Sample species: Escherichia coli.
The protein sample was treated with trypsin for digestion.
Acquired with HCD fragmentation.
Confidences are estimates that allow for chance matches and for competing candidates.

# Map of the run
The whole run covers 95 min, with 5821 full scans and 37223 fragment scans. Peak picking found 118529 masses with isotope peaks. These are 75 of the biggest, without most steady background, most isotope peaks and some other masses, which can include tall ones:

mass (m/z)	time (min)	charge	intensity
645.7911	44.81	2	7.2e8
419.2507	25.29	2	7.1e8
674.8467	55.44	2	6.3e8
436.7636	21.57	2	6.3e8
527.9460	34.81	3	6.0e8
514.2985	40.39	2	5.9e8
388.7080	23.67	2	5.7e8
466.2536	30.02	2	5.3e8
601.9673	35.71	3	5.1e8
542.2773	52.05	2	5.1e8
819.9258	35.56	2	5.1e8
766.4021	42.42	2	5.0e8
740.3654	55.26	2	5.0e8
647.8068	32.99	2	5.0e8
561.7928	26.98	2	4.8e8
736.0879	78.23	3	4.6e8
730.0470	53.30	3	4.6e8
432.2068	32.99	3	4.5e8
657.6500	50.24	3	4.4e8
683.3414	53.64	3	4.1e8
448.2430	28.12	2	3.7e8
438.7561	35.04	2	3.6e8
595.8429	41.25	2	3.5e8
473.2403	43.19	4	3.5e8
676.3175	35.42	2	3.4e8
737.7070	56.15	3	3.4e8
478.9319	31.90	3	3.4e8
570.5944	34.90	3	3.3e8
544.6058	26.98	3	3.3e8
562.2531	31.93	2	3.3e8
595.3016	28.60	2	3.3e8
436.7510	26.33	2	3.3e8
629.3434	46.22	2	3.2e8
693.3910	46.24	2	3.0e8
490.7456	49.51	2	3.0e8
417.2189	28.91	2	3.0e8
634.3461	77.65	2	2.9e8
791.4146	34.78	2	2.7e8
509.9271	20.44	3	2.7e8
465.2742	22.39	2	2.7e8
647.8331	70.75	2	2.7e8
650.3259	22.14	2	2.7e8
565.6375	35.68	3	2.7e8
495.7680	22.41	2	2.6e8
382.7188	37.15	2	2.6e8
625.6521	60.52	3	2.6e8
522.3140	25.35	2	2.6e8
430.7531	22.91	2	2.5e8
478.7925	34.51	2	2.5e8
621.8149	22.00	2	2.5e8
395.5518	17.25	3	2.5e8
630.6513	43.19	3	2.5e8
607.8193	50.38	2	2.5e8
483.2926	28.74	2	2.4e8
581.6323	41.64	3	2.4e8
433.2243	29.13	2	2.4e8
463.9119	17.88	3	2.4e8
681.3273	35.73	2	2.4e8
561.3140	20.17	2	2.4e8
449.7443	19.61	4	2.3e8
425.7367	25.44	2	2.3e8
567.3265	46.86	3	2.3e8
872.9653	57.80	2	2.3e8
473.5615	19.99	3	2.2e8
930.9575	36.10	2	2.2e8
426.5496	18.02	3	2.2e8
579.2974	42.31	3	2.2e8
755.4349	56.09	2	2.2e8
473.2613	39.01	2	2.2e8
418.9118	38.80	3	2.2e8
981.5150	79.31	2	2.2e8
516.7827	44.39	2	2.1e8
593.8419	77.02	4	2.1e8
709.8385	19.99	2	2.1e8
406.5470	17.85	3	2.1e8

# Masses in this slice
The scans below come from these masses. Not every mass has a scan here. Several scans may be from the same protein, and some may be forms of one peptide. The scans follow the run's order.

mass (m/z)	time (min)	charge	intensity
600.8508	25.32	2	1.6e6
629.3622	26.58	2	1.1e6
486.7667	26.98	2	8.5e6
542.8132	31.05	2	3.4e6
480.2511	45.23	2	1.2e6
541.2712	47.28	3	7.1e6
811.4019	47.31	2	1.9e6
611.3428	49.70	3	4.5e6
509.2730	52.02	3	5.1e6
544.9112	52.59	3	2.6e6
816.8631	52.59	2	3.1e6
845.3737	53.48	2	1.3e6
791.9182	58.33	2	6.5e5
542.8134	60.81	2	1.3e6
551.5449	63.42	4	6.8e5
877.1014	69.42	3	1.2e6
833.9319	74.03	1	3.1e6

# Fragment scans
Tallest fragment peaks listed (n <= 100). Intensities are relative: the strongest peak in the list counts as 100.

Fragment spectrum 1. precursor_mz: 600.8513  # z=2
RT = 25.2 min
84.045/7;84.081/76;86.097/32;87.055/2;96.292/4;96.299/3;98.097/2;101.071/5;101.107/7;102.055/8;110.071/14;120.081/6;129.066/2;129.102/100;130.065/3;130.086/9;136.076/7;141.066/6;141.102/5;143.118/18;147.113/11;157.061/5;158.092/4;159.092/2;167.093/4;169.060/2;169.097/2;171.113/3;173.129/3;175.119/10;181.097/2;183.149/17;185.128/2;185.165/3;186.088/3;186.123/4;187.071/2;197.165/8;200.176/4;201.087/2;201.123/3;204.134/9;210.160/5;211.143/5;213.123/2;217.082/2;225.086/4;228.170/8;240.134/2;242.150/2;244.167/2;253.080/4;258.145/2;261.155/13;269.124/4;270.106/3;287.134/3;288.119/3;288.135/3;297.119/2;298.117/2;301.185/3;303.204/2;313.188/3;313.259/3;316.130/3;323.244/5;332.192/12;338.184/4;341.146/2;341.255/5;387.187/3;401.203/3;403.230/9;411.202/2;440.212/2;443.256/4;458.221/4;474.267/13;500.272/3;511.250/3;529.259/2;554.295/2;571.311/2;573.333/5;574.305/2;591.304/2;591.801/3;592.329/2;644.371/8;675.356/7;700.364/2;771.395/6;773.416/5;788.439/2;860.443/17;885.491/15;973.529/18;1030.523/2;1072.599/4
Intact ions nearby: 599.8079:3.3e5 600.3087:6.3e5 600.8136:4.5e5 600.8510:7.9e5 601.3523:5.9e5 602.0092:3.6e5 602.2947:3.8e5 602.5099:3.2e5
Putative peptide: KVISEAVAAAGGK
Certainty: 99%
Other contenders: none
Marked peaks: y1 (147.113), y2 (204.134), y3 (261.155), y4 (332.192), y5 (403.230), y6 (474.267), y7 (573.333), y8 (644.371), y9 (773.416), y10 (860.443), y11 (973.529), y12 (1072.599), b2 (228.170), b3 (341.255), y1-18 (129.102), y1-17 (130.086), y2-18 (186.123), b2-18 (210.160), b2-17 (211.143), b3-18 (323.244), a1 (101.107), a2 (200.176), a3 (313.259), internal AGG (186.088), internal AVA (242.150), internal SEA-18 (270.106), internal SEA (288.119), internal AVAA (313.188), internal SEAV (387.187), internal ISEA (401.203), immonium E-18 (84.045), immonium K-17 (84.081), immonium L/I (86.097), immonium E (102.055)

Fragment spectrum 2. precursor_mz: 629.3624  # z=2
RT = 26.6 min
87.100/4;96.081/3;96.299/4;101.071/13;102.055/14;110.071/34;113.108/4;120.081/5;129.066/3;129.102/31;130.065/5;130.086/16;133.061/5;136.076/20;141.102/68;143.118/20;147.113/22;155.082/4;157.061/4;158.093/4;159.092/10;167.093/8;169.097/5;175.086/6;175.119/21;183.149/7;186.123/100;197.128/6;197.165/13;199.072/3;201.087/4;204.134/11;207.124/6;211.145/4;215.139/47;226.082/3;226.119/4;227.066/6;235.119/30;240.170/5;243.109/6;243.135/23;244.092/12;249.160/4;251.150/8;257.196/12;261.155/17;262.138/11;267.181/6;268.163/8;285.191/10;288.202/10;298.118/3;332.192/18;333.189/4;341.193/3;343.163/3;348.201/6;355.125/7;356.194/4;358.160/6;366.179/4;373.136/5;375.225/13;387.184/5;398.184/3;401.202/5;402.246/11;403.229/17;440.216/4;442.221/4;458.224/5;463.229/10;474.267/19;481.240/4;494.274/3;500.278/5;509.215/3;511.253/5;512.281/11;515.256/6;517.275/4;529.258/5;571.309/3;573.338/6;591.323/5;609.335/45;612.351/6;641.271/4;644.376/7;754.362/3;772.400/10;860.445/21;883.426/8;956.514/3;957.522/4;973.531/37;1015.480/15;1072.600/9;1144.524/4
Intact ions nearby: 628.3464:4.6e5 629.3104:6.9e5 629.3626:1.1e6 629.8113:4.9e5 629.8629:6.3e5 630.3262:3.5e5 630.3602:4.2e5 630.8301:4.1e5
Relative to scan 1, this peptide measures about 57.02 Da heavier. Shared peaks include scan 1's y4, y5, y6, y7, y8, y10, y11 and y12. Moved by the same mass: that scan's b2 to 285.191.
Putative peptide: [+57.0215]-KVISEAVAAAGGK
Certainty: 80%
Other contenders: K[+57.0215]VISEAVAAAGGK (5%)
Marked peaks, taking the likeliest candidate: y1 (147.113), y2 (204.134), y3 (261.155), y4 (332.192), y5 (403.229), y6 (474.267), y7 (573.338), y8 (644.376), y10 (860.445), y11 (973.531), y12 (1072.600), b1 (186.123), b2 (285.191), y1-18 (129.102), y1-17 (130.086), b2-18 (267.181), b2-17 (268.163), a2 (257.196), internal SEAV (387.184), internal ISEA (401.202), immonium E (102.055)

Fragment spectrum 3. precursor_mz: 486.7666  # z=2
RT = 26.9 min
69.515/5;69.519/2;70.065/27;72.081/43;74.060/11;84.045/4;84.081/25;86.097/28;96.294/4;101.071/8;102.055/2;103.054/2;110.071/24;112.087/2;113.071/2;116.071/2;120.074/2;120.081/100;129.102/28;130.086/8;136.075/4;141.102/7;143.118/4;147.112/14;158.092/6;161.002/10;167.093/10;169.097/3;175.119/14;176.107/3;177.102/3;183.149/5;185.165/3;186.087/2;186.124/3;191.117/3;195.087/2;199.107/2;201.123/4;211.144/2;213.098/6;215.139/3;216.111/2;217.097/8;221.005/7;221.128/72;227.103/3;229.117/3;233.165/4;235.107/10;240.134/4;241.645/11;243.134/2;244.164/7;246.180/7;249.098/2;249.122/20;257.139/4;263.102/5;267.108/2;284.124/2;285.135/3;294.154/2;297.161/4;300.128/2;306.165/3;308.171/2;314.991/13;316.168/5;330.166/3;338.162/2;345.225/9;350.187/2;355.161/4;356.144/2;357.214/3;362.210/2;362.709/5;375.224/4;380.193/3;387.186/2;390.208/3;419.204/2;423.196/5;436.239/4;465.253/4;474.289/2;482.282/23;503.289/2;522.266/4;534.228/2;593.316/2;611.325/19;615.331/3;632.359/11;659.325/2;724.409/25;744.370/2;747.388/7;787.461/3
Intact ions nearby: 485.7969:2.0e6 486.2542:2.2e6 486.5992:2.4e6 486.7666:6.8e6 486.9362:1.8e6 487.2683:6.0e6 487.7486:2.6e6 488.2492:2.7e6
Putative peptide: TFLEHGIR
Certainty: 99%
Other contenders: none
Marked peaks: y1 (175.119), y3 (345.225), y4 (482.282), y4^2 (241.645), y5 (611.325), y5^2 (306.165), y6 (724.409), y6^2 (362.709), y7^2 (436.239), b2 (249.122), b3 (362.210), y1-17 (158.092), y4-17 (465.253), y5-18 (593.316), y5-18^2 (297.161), a1 (74.060), a2 (221.128), internal HG-28 (167.093), internal HG (195.087), internal LE-28 (215.139), internal LE (243.134), internal EH-18 (249.098), internal EH (267.108), internal HGI (308.171), internal LEH (380.193), immonium E-18 (84.045), immonium L/I (86.097), immonium E (102.055), immonium H (110.071), immonium R-17 (112.087), immonium F (120.081)

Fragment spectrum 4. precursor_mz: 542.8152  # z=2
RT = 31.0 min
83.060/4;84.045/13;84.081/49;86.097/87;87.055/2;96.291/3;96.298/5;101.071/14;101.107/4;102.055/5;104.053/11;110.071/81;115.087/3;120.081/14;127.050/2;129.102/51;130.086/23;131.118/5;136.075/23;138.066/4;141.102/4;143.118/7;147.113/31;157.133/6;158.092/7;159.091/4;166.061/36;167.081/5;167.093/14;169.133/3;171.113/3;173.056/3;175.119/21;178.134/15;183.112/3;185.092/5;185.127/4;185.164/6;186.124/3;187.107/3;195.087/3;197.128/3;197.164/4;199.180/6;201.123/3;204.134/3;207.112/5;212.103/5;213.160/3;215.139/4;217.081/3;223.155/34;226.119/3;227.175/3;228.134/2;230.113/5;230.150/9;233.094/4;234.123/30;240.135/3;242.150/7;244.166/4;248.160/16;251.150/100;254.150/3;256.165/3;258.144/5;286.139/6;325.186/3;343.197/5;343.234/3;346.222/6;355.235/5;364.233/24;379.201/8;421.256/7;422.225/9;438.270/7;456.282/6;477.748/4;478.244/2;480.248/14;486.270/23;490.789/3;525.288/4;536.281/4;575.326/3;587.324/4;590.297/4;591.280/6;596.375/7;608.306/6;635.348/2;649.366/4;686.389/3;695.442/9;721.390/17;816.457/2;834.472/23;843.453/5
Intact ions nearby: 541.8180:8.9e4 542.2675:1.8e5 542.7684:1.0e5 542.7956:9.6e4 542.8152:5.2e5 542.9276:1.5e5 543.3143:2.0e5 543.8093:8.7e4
Putative peptide: LHLIQTMTK
Certainty: 99%
Other contenders: none
Marked peaks: y1 (147.113), y2 (248.160), y3 (379.201), y4 (480.248), y5 (608.306), y6 (721.390), y7 (834.472), y8^2 (486.270), b2 (251.150), b3 (364.233), y1-18 (129.102), y1-17 (130.086), y2-18 (230.150), y5-18 (590.297), y5-17 (591.280), y7-18 (816.457), b3-18 (346.222), a2 (223.155), internal LI-28 (199.180), internal QT-18 (212.103), internal LI (227.175), internal QT (230.113), internal TM (233.094), internal IQ (242.150), internal IQT-18 (325.186), internal IQT (343.197), internal LIQ (355.235), internal LIQT (456.282), immonium Q-17 (84.045), immonium K-17 (84.081), immonium L/I (86.097), immonium Q (101.071), immonium K (101.107), immonium M (104.053), immonium H (110.071)

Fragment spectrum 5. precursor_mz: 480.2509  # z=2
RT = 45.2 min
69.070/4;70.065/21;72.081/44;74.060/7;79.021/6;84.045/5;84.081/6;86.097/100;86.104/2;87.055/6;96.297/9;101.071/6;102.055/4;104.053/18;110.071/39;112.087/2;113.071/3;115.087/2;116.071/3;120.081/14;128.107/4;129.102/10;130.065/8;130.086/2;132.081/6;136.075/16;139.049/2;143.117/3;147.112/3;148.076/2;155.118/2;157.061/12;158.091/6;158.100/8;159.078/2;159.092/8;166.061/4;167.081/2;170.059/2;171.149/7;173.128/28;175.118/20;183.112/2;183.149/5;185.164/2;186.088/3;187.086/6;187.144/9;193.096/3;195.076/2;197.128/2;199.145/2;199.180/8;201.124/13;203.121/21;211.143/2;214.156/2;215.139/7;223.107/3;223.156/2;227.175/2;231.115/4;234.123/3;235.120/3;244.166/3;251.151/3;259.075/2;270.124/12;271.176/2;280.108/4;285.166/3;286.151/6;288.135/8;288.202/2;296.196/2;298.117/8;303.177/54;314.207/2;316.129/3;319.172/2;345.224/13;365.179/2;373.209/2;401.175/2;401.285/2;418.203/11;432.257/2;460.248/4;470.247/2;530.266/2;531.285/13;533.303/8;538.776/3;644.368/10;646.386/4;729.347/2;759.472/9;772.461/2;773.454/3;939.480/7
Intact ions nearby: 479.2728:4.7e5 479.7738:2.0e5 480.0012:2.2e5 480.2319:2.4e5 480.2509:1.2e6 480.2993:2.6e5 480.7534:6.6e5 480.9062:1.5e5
Putative peptide: EWILDQR
Certainty: 99%
Other contenders: none
Marked peaks: y1 (175.118), y2 (303.177), y3 (418.203), y4 (531.285), y5 (644.368), b2 (316.129), y1-17 (158.091), y2-18 (285.166), y2-17 (286.151), y3-17 (401.175), b2-18 (298.117), a1 (102.055), a2 (288.135), immonium E-18 (84.045), immonium L/I (86.097), immonium Q (101.071), immonium R-17 (112.087), immonium W (159.092)
Likely interfering peptide: TVLITLGSR, 2+, precursor 480.30. Ions: b2 (201.124), b3 (314.207), y3 (319.172), y4 (432.257), y5 (533.303), y6 (646.386), y7 (759.472)

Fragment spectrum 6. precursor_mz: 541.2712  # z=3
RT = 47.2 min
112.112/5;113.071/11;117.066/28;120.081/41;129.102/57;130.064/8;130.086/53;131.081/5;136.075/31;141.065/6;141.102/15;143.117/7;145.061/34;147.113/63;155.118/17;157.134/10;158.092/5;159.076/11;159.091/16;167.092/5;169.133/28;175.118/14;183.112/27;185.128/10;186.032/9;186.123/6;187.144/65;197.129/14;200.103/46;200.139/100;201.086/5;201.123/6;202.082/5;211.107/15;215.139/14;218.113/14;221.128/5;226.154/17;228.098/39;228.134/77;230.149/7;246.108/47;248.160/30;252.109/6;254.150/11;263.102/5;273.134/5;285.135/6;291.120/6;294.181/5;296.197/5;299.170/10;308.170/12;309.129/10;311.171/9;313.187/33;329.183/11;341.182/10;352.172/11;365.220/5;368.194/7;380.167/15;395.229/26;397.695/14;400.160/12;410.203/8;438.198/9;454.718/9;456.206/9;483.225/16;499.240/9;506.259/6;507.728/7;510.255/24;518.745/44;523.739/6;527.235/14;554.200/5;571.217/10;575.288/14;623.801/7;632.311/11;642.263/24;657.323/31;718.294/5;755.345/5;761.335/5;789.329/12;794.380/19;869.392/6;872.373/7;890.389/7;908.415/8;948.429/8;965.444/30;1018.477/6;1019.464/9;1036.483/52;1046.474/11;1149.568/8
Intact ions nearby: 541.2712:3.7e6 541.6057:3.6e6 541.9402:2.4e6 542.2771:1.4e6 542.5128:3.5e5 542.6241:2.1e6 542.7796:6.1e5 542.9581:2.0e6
Putative peptide: SGTLNIAGNHFDFTK
Certainty: 99%
Other contenders: none
Marked peaks: y1 (147.113), y2 (248.160), y3 (395.229), y4 (510.255), y5 (657.323), y6 (794.380), y6^2 (397.695), y7^2 (454.718), y8 (965.444), y8^2 (483.225), y9 (1036.483), y9^2 (518.745), y10 (1149.568), y10^2 (575.288), y11^2 (632.311), b2 (145.061), b3 (246.108), y1-18 (129.102), y1-17 (130.086), y2-18 (230.149), y9-18 (1018.477), y9-17 (1019.464), y11-17^2 (623.801), b3-18 (228.098), b4-18 (341.182), b5-17 (456.206), a2 (117.066), a3 (218.113), internal GT-28 (131.081), internal GT-18 (141.065), internal IA-28 (157.134), internal GT (159.076), internal IA (185.128), internal TL-28 (187.144), internal TL-18 (197.129), internal LN-28 (200.139), internal TL (215.139), internal LN (228.134), internal NH (252.109), internal FD (263.102), internal HF (285.135), internal NIA (299.170), internal GNH (309.129), internal TLN-18 (311.171), internal TLN (329.183), internal AGNH (380.167), internal HFD (400.160), immonium F (120.081)

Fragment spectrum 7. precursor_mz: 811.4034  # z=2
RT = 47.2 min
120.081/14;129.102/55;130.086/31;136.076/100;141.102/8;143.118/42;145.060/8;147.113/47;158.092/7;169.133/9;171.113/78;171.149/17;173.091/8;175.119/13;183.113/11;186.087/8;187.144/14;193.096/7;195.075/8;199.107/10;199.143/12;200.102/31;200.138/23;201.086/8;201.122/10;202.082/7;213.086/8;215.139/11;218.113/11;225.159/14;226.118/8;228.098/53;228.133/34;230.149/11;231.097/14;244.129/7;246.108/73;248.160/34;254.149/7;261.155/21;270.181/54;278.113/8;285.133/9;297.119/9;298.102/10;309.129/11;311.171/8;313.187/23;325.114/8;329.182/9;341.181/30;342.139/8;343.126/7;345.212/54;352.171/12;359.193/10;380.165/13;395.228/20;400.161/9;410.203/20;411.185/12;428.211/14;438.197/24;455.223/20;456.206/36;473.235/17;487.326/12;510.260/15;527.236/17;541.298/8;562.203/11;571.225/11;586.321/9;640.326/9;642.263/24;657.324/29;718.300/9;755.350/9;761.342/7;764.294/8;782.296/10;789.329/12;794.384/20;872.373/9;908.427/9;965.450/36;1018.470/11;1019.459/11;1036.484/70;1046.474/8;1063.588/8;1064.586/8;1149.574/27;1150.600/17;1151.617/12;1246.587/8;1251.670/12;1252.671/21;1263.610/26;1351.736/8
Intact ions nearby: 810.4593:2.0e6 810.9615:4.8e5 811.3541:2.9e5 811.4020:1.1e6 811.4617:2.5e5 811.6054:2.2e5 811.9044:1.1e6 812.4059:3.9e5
The same neutral mass as scan 6, at another charge and at about the same time. Shared peaks include that scan's y2, y3, y4, y5, y6, y8, y9 and y10.
Putative peptide: SGTLNIAGNHFDFTK
Certainty: 99%
Other contenders: none
Marked peaks: y1 (147.113), y2 (248.160), y3 (395.228), y4 (510.260), y5 (657.324), y6 (794.384), y7 (908.427), y8 (965.450), y9 (1036.484), y10 (1149.574), y11 (1263.610), b2 (145.060), b3 (246.108), b4 (359.193), b5 (473.235), b6 (586.321), y1-18 (129.102), y1-17 (130.086), y2-18 (230.149), y9-18 (1018.470), y9-17 (1019.459), y11-17 (1246.587), b3-18 (228.098), b4-18 (341.181), b5-18 (455.223), b5-17 (456.206), b7-17 (640.326), a3 (218.113), internal GNH (309.129), internal TLN-18 (311.171), internal TLN (329.182), internal AGNH (380.165), internal HFD (400.161), immonium F (120.081)

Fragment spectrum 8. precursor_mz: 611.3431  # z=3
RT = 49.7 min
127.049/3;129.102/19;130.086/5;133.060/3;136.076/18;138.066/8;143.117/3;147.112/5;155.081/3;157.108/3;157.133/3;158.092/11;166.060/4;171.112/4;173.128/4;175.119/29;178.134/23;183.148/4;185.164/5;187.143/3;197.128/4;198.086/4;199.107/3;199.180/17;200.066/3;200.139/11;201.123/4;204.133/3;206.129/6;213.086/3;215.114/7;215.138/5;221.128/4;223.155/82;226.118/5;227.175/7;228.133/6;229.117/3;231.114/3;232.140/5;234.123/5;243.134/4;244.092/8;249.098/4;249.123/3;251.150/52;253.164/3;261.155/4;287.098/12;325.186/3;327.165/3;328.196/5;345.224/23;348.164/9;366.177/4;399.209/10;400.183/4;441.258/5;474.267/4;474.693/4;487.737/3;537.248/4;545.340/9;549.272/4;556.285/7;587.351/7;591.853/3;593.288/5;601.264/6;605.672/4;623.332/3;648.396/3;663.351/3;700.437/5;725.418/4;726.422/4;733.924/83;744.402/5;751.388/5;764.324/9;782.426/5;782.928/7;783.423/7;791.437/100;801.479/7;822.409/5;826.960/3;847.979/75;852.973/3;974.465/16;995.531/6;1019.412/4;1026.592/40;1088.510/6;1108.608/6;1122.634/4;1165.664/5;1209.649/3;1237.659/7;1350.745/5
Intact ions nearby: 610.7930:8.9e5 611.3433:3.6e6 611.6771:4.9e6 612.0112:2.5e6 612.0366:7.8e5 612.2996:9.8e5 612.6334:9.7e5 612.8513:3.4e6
Putative peptide: HLDGNIRPQTILELGR
Certainty: 99%
Other contenders: none
Marked peaks: y1 (175.119), y2 (232.140), y3 (345.224), y4 (474.267), y5 (587.351), y6 (700.437), y7 (801.479), y9 (1026.592), y10^2 (591.853), y11^2 (648.396), y13^2 (733.924), y14^2 (791.437), y15^2 (847.979), b2 (251.150), b3 (366.177), b11^2 (623.332), b13^2 (744.402), y1-18 (157.108), y1-17 (158.092), y2-17 (215.114), y3-17 (328.196), y10-17 (1165.664), y13-17^2 (725.418), y14-18^2 (782.426), y14-17^2 (782.928), b3-18 (348.164), a2 (223.155), p-17^3 (605.672), internal LG-28 (143.117), internal LG (171.112), internal TI-28 (187.143), internal TI-18 (197.128), internal IL-28 (199.180), internal NI-28 (200.139), internal LD-28 (201.123), internal TI (215.138), internal PQ (226.118), internal IL (227.175), internal NI (228.133), internal LD (229.117), internal LE (243.134), internal DGN (287.098), internal PQT (327.165), internal LDGN (400.183), internal GNIR (441.258), y14-17^2+i (783.423)

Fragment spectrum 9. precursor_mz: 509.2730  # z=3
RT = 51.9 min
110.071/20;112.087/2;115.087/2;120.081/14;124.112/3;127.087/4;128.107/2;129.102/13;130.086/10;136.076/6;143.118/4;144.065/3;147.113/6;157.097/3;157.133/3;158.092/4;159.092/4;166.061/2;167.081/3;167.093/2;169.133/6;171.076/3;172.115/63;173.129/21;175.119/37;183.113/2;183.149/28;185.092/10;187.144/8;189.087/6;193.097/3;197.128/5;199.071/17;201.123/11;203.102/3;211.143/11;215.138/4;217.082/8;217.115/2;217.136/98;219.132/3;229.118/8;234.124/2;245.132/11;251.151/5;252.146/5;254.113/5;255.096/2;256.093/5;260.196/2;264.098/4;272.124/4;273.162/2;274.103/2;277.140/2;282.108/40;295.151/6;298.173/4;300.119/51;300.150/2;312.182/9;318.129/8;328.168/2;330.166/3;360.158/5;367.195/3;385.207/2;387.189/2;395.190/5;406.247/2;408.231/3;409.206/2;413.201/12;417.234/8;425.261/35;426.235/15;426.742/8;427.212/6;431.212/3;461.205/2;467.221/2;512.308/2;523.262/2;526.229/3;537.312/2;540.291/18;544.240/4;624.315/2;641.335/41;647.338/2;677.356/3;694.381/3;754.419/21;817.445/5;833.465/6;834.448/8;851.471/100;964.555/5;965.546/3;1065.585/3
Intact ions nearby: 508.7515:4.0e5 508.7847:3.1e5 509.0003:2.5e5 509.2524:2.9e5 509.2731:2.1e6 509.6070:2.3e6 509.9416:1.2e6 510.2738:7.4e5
Putative peptide: MIDTTLPLTDIHR
Certainty: 99%
Other contenders: none
Marked peaks: y1 (175.119), y3 (425.261), y4 (540.291), y5 (641.335), y6 (754.419), y7 (851.471), y7^2 (426.235), y8 (964.555), b2 (245.132), b3 (360.158), b4 (461.205), y1-17 (158.092), y2-17 (295.151), y3-17 (408.231), y4-17 (523.262), y7-18 (833.465), y7-17 (834.448), y7-18^2 (417.234), b5-18 (544.240), a2 (217.136), internal LP-28 (183.149), internal TT-18 (185.092), internal TL-28 (187.144), internal DT-28 (189.087), internal TL-18 (197.128), internal DT-18 (199.071), internal ID-28 (201.123), internal TT (203.102), internal LP (211.143), internal TL (215.138), internal DT (217.082), internal ID (229.118), internal IH (251.151), internal DTT-18 (300.119), internal DTT (318.129), internal IDT (330.166), internal IDTT (431.212), internal TDIH (467.221), internal PLTDIH (677.356), immonium H (110.071), immonium R-17 (112.087)

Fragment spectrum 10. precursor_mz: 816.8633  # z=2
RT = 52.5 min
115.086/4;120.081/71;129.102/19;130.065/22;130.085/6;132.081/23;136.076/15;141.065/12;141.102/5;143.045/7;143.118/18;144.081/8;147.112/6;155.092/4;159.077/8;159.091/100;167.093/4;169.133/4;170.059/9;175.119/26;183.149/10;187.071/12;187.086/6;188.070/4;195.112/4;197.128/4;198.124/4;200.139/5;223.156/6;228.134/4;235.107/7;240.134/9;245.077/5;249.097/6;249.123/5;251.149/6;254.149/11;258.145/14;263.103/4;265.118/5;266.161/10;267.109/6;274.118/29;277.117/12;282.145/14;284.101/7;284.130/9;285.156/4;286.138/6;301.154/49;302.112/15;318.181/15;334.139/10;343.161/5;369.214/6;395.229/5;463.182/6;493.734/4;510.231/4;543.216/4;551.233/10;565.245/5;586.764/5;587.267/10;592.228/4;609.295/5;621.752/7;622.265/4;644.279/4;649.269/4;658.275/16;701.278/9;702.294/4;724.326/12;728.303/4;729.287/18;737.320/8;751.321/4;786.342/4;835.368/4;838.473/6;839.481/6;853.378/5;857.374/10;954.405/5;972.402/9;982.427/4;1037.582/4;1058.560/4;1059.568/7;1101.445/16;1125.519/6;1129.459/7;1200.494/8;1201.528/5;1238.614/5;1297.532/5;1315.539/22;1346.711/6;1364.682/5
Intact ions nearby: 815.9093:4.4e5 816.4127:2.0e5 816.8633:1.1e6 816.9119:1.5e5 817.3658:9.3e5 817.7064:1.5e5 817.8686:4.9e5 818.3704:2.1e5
Putative peptide: ADFEEHKDEVDWL
Certainty: 99%
Other contenders: none
Marked peaks: y2 (318.181), b2 (187.071), b3 (334.139), b4 (463.182), b5 (592.228), b6 (729.287), b7 (857.374), b8 (972.402), b9 (1101.445), b9^2 (551.233), b11 (1315.539), b11^2 (658.275), b12^2 (751.321), b11-18 (1297.532), b11-18^2 (649.269), a2 (159.077), internal EHKD (510.231), internal FEEH (543.216), immonium F (120.081), immonium W (159.091)

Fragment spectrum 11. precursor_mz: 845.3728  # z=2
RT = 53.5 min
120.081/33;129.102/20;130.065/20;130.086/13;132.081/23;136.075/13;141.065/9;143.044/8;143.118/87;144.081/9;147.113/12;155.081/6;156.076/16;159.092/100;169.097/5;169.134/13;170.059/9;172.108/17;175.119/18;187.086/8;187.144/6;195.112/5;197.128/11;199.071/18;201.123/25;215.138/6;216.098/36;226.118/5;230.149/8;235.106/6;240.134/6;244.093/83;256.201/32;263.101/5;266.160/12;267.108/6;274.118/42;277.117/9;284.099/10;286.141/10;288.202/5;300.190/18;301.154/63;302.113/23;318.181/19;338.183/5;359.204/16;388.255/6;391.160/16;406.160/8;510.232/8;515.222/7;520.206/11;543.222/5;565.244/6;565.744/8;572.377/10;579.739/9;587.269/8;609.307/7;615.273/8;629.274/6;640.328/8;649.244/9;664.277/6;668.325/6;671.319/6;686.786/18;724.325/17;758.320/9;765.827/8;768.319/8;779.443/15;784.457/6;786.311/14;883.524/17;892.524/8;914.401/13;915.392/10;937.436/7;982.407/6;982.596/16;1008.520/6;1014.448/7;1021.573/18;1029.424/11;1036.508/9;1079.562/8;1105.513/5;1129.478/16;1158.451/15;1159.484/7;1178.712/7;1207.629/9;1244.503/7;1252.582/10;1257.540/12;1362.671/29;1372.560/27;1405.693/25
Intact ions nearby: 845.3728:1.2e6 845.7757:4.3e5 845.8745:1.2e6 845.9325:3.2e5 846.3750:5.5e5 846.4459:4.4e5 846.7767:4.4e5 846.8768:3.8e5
Compared with scan 10, the neutral mass is about 57.02 Da heavier. The peaks in common include scan 10's y2. Shifted by that mass: that scan's b2 to 244.093, b3 to 391.160, b4 to 520.206, b5 to 649.244, b6 to 786.311.
Putative peptide: [+57.0215]-ADFEEHKDEVDWL
Certainty: 70%
Other contenders: none
Marked peaks: y2 (318.181), b2 (244.093), b3 (391.160), b4 (520.206), b5 (649.244), b6 (786.311), b7 (914.401), b8 (1029.424), b8^2 (515.222), b9^2 (579.739), b10 (1257.540), b10^2 (629.274), b11 (1372.560), b11^2 (686.786), a2 (216.098), internal FEE (406.160), internal EHKD (510.232), internal FEEH (543.222), immonium F (120.081), immonium W (159.092)

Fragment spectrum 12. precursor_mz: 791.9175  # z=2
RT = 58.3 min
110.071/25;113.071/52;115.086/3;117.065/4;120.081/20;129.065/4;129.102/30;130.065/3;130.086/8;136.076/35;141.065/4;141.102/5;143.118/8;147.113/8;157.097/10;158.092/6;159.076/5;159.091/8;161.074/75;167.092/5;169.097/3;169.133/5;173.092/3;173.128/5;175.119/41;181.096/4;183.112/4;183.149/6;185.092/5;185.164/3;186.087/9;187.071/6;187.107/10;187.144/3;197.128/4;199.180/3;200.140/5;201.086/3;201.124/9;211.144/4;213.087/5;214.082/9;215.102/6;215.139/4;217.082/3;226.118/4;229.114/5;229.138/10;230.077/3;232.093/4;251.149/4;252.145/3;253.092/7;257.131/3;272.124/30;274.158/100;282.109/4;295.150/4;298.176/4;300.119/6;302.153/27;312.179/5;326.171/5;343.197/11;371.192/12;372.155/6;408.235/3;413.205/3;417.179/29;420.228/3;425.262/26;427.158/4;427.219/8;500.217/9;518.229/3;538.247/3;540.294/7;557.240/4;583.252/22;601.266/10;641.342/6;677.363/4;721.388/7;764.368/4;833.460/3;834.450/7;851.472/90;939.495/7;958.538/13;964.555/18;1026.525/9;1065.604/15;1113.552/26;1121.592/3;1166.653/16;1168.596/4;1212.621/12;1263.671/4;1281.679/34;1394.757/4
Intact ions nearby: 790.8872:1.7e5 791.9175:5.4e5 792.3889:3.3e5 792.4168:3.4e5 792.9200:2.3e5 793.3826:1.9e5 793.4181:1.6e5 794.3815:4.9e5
Compared with scan 9, the neutral mass is about 57.02 Da heavier. Recurring here: that scan's y1, y3, y4, y5, y7 and y8. Shifted by that mass: scan 9's b2 to 302.153, b3 to 417.179, b4 to 518.229.
Putative peptide: [+57.0215]-MIDTTLPLTDIHR
Certainty: 85%
Other contenders: none
Marked peaks: y1 (175.119), y2 (312.179), y3 (425.262), y4 (540.294), y5 (641.342), y7 (851.472), y8 (964.555), y9 (1065.604), y10 (1166.653), y11 (1281.679), y12 (1394.757), b2 (302.153), b3 (417.179), b4 (518.229), y1-17 (158.092), y2-17 (295.150), y3-17 (408.235), y7-18 (833.460), y7-17 (834.450), y11-18 (1263.671), b4-18 (500.217), b5-18 (601.266), a1 (161.074), a2 (274.158), internal LP-28 (183.149), internal TL-28 (187.144), internal TL-18 (197.128), internal LP (211.144), internal TL (215.139), internal DT (217.082), internal IH (251.149), internal PLTD (427.219), internal PLTDIH (677.363), immonium H (110.071)

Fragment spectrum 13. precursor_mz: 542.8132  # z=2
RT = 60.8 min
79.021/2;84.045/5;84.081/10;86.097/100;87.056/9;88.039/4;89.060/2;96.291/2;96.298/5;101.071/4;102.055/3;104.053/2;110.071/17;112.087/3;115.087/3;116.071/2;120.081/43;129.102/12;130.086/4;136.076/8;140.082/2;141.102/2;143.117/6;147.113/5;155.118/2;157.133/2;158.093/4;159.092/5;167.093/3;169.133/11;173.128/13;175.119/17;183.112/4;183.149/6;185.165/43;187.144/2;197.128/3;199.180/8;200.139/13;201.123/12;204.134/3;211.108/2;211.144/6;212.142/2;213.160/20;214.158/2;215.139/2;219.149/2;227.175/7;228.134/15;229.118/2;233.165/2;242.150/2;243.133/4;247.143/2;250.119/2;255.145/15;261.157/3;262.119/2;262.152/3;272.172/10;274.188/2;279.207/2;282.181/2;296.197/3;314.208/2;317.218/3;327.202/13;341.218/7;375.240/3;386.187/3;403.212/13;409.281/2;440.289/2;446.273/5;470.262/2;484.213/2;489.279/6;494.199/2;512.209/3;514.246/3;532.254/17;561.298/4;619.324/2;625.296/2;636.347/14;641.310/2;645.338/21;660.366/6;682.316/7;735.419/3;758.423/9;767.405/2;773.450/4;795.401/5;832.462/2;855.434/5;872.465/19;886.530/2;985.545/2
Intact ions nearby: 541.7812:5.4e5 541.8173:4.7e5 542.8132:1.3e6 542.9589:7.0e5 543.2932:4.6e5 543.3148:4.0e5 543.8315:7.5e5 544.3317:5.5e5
Putative peptide: VLNLLEMPR
Certainty: 99%
Other contenders: none
Marked peaks: y1 (175.119), y2 (272.172), y3 (403.212), y4 (532.254), y5 (645.338), y6 (758.423), y7 (872.465), y8 (985.545), b2 (213.160), b3 (327.202), b4 (440.289), y1-17 (158.093), y2-17 (255.145), y3-17 (386.187), y4-18 (514.246), y7-17 (855.434), a2 (185.165), internal LL-28 (199.180), internal LN-28 (200.139), internal LE-28 (215.139), internal LL (227.175), internal LN (228.134), internal LE (243.133), internal LNL (341.218), internal NLLE (470.262), immonium E-18 (84.045), immonium L/I (86.097), immonium N (87.056), immonium E (102.055), immonium M (104.053), immonium R-17 (112.087)

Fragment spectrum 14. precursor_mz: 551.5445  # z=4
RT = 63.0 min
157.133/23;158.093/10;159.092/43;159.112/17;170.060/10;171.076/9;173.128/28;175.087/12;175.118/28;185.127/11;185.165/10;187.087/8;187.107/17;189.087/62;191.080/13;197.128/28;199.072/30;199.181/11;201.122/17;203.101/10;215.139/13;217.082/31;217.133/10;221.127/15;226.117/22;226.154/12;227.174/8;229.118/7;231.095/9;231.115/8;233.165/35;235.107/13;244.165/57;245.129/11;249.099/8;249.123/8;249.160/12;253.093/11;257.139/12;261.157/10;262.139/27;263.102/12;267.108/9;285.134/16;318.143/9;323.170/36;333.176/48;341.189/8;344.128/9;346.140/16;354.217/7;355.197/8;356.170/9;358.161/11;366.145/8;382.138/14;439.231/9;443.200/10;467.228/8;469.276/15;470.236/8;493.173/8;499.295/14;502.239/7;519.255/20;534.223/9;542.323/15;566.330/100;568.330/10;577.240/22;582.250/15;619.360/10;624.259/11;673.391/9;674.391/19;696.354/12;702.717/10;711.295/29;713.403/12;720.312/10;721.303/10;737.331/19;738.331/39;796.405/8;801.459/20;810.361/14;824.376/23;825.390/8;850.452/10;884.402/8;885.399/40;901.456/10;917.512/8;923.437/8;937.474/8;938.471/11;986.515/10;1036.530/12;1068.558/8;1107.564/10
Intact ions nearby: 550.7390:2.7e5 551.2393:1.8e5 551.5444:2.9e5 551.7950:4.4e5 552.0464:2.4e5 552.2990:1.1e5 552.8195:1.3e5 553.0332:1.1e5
Putative peptide: VSLEHDEILVAFHFPPQPK
Certainty: 99%
Other contenders: none
Marked peaks: y2 (244.165), y4 (469.276), y5 (566.330), y6 (713.403), y7 (850.452), y8^3 (333.176), y9 (1068.558), b2 (187.107), b7 (810.361), b8 (923.437), b9 (1036.530), y2-18 (226.154), y3-17 (355.197), a2 (159.112), internal PPQ (323.170), internal AFH (356.170), internal DEI (358.161), internal FPPQ (470.236)

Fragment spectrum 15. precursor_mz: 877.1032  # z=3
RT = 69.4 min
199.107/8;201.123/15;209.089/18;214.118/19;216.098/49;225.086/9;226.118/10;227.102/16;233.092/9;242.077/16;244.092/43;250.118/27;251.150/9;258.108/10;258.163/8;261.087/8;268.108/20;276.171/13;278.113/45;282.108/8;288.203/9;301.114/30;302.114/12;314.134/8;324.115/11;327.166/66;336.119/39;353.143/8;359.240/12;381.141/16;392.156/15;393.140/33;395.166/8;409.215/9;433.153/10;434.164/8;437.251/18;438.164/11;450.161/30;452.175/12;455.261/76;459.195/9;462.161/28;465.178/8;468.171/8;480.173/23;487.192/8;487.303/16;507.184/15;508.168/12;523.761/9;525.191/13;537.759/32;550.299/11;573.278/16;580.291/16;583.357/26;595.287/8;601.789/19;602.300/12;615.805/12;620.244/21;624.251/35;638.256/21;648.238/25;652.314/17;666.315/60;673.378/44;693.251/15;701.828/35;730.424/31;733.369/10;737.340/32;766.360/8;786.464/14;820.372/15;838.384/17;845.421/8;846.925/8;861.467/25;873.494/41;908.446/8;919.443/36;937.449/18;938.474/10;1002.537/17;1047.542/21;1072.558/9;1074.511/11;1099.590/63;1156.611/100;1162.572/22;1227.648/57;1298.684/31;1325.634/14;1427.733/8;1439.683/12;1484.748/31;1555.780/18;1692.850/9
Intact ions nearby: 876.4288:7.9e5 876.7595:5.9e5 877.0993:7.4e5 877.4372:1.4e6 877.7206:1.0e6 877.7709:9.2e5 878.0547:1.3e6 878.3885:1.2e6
Putative peptide: [+57.0215]-DAGWHITVHAGEAAGPESIWQAIR
Certainty: 75%
Other contenders: none
Marked peaks: y2 (288.203), y3 (359.240), y4 (487.303), y5 (673.378), y6 (786.464), y7 (873.494), y7^2 (437.251), y8 (1002.537), y9 (1099.590), y9^2 (550.299), y10 (1156.611), y11 (1227.648), y12 (1298.684), y13 (1427.733), y14 (1484.748), y15 (1555.780), y16 (1692.850), y16^2 (846.925), b2 (244.092), b3 (301.114), b4 (487.192), b5 (624.251), b6 (737.340), b7 (838.384), b8 (937.449), b9 (1074.511), b9^2 (537.759), b10^2 (573.278), b11^2 (601.789), b12^2 (666.315), b13^2 (701.828), y18-17^2 (938.474), b7-18 (820.372), b8-18 (919.443), a2 (216.098), internal PE-28 (199.107), internal TV (201.123), internal AGP (226.118), internal PE (227.102), internal HI (251.150), internal AGE (258.108), internal PES (314.134), internal HAGE (395.166)

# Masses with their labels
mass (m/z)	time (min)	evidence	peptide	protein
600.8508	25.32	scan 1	KVISEAVAAAGGK	xdhB
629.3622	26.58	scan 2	[+57.0215]-KVISEAVAAAGGK (site uncertain)	xdhB
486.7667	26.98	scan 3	TFLEHGIR	add
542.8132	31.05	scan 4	LHLIQTMTK	xdhB
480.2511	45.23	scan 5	EWILDQR	rluD
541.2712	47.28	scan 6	SGTLNIAGNHFDFTK	artP
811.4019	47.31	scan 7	SGTLNIAGNHFDFTK	artP
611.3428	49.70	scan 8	HLDGNIRPQTILELGR	add
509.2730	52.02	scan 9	MIDTTLPLTDIHR	add
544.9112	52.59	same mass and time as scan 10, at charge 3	ADFEEHKDEVDWL	rluD
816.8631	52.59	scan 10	ADFEEHKDEVDWL	rluD
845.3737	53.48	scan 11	[+57.0215]-ADFEEHKDEVDWL (uncertain)	rluD, if the peptide is right
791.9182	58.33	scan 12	[+57.0215]-MIDTTLPLTDIHR	add
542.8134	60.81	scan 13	VLNLLEMPR	artP
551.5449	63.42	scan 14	VSLEHDEILVAFHFPPQPK	xdhB
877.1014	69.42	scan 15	[+57.0215]-DAGWHITVHAGEAAGPESIWQAIR (uncertain)	add, if the peptide is right
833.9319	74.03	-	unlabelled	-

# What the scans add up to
- Scans 1, 2, 4 and 14: 3 peptides of Putative xanthine dehydrogenase FAD-binding subunit XdhB (xdhB, Q46800). These scans cover residues 158-176 and 269-290 of its 292 residues.
- Scans 3, 8, 9 and 12: 3 peptides of Adenosine deaminase (add, Q8X661). These scans cover residues 1-29 and 265-272 of its 333 residues. Scan 15 may belong here too.
- Scans 5 and 10: 2 peptides of Ribosomal large subunit pseudouridine synthase D (rluD, Q8X9F0). These scans cover residues 38-44 and 314-326 of its 326 residues. Scan 11 may belong here too.
- Scans 6, 7 and 13: 2 peptides of Arginine transport ATP-binding protein ArtP (artP, P0AAF8). These scans cover residues 47-70 of its 242 residues.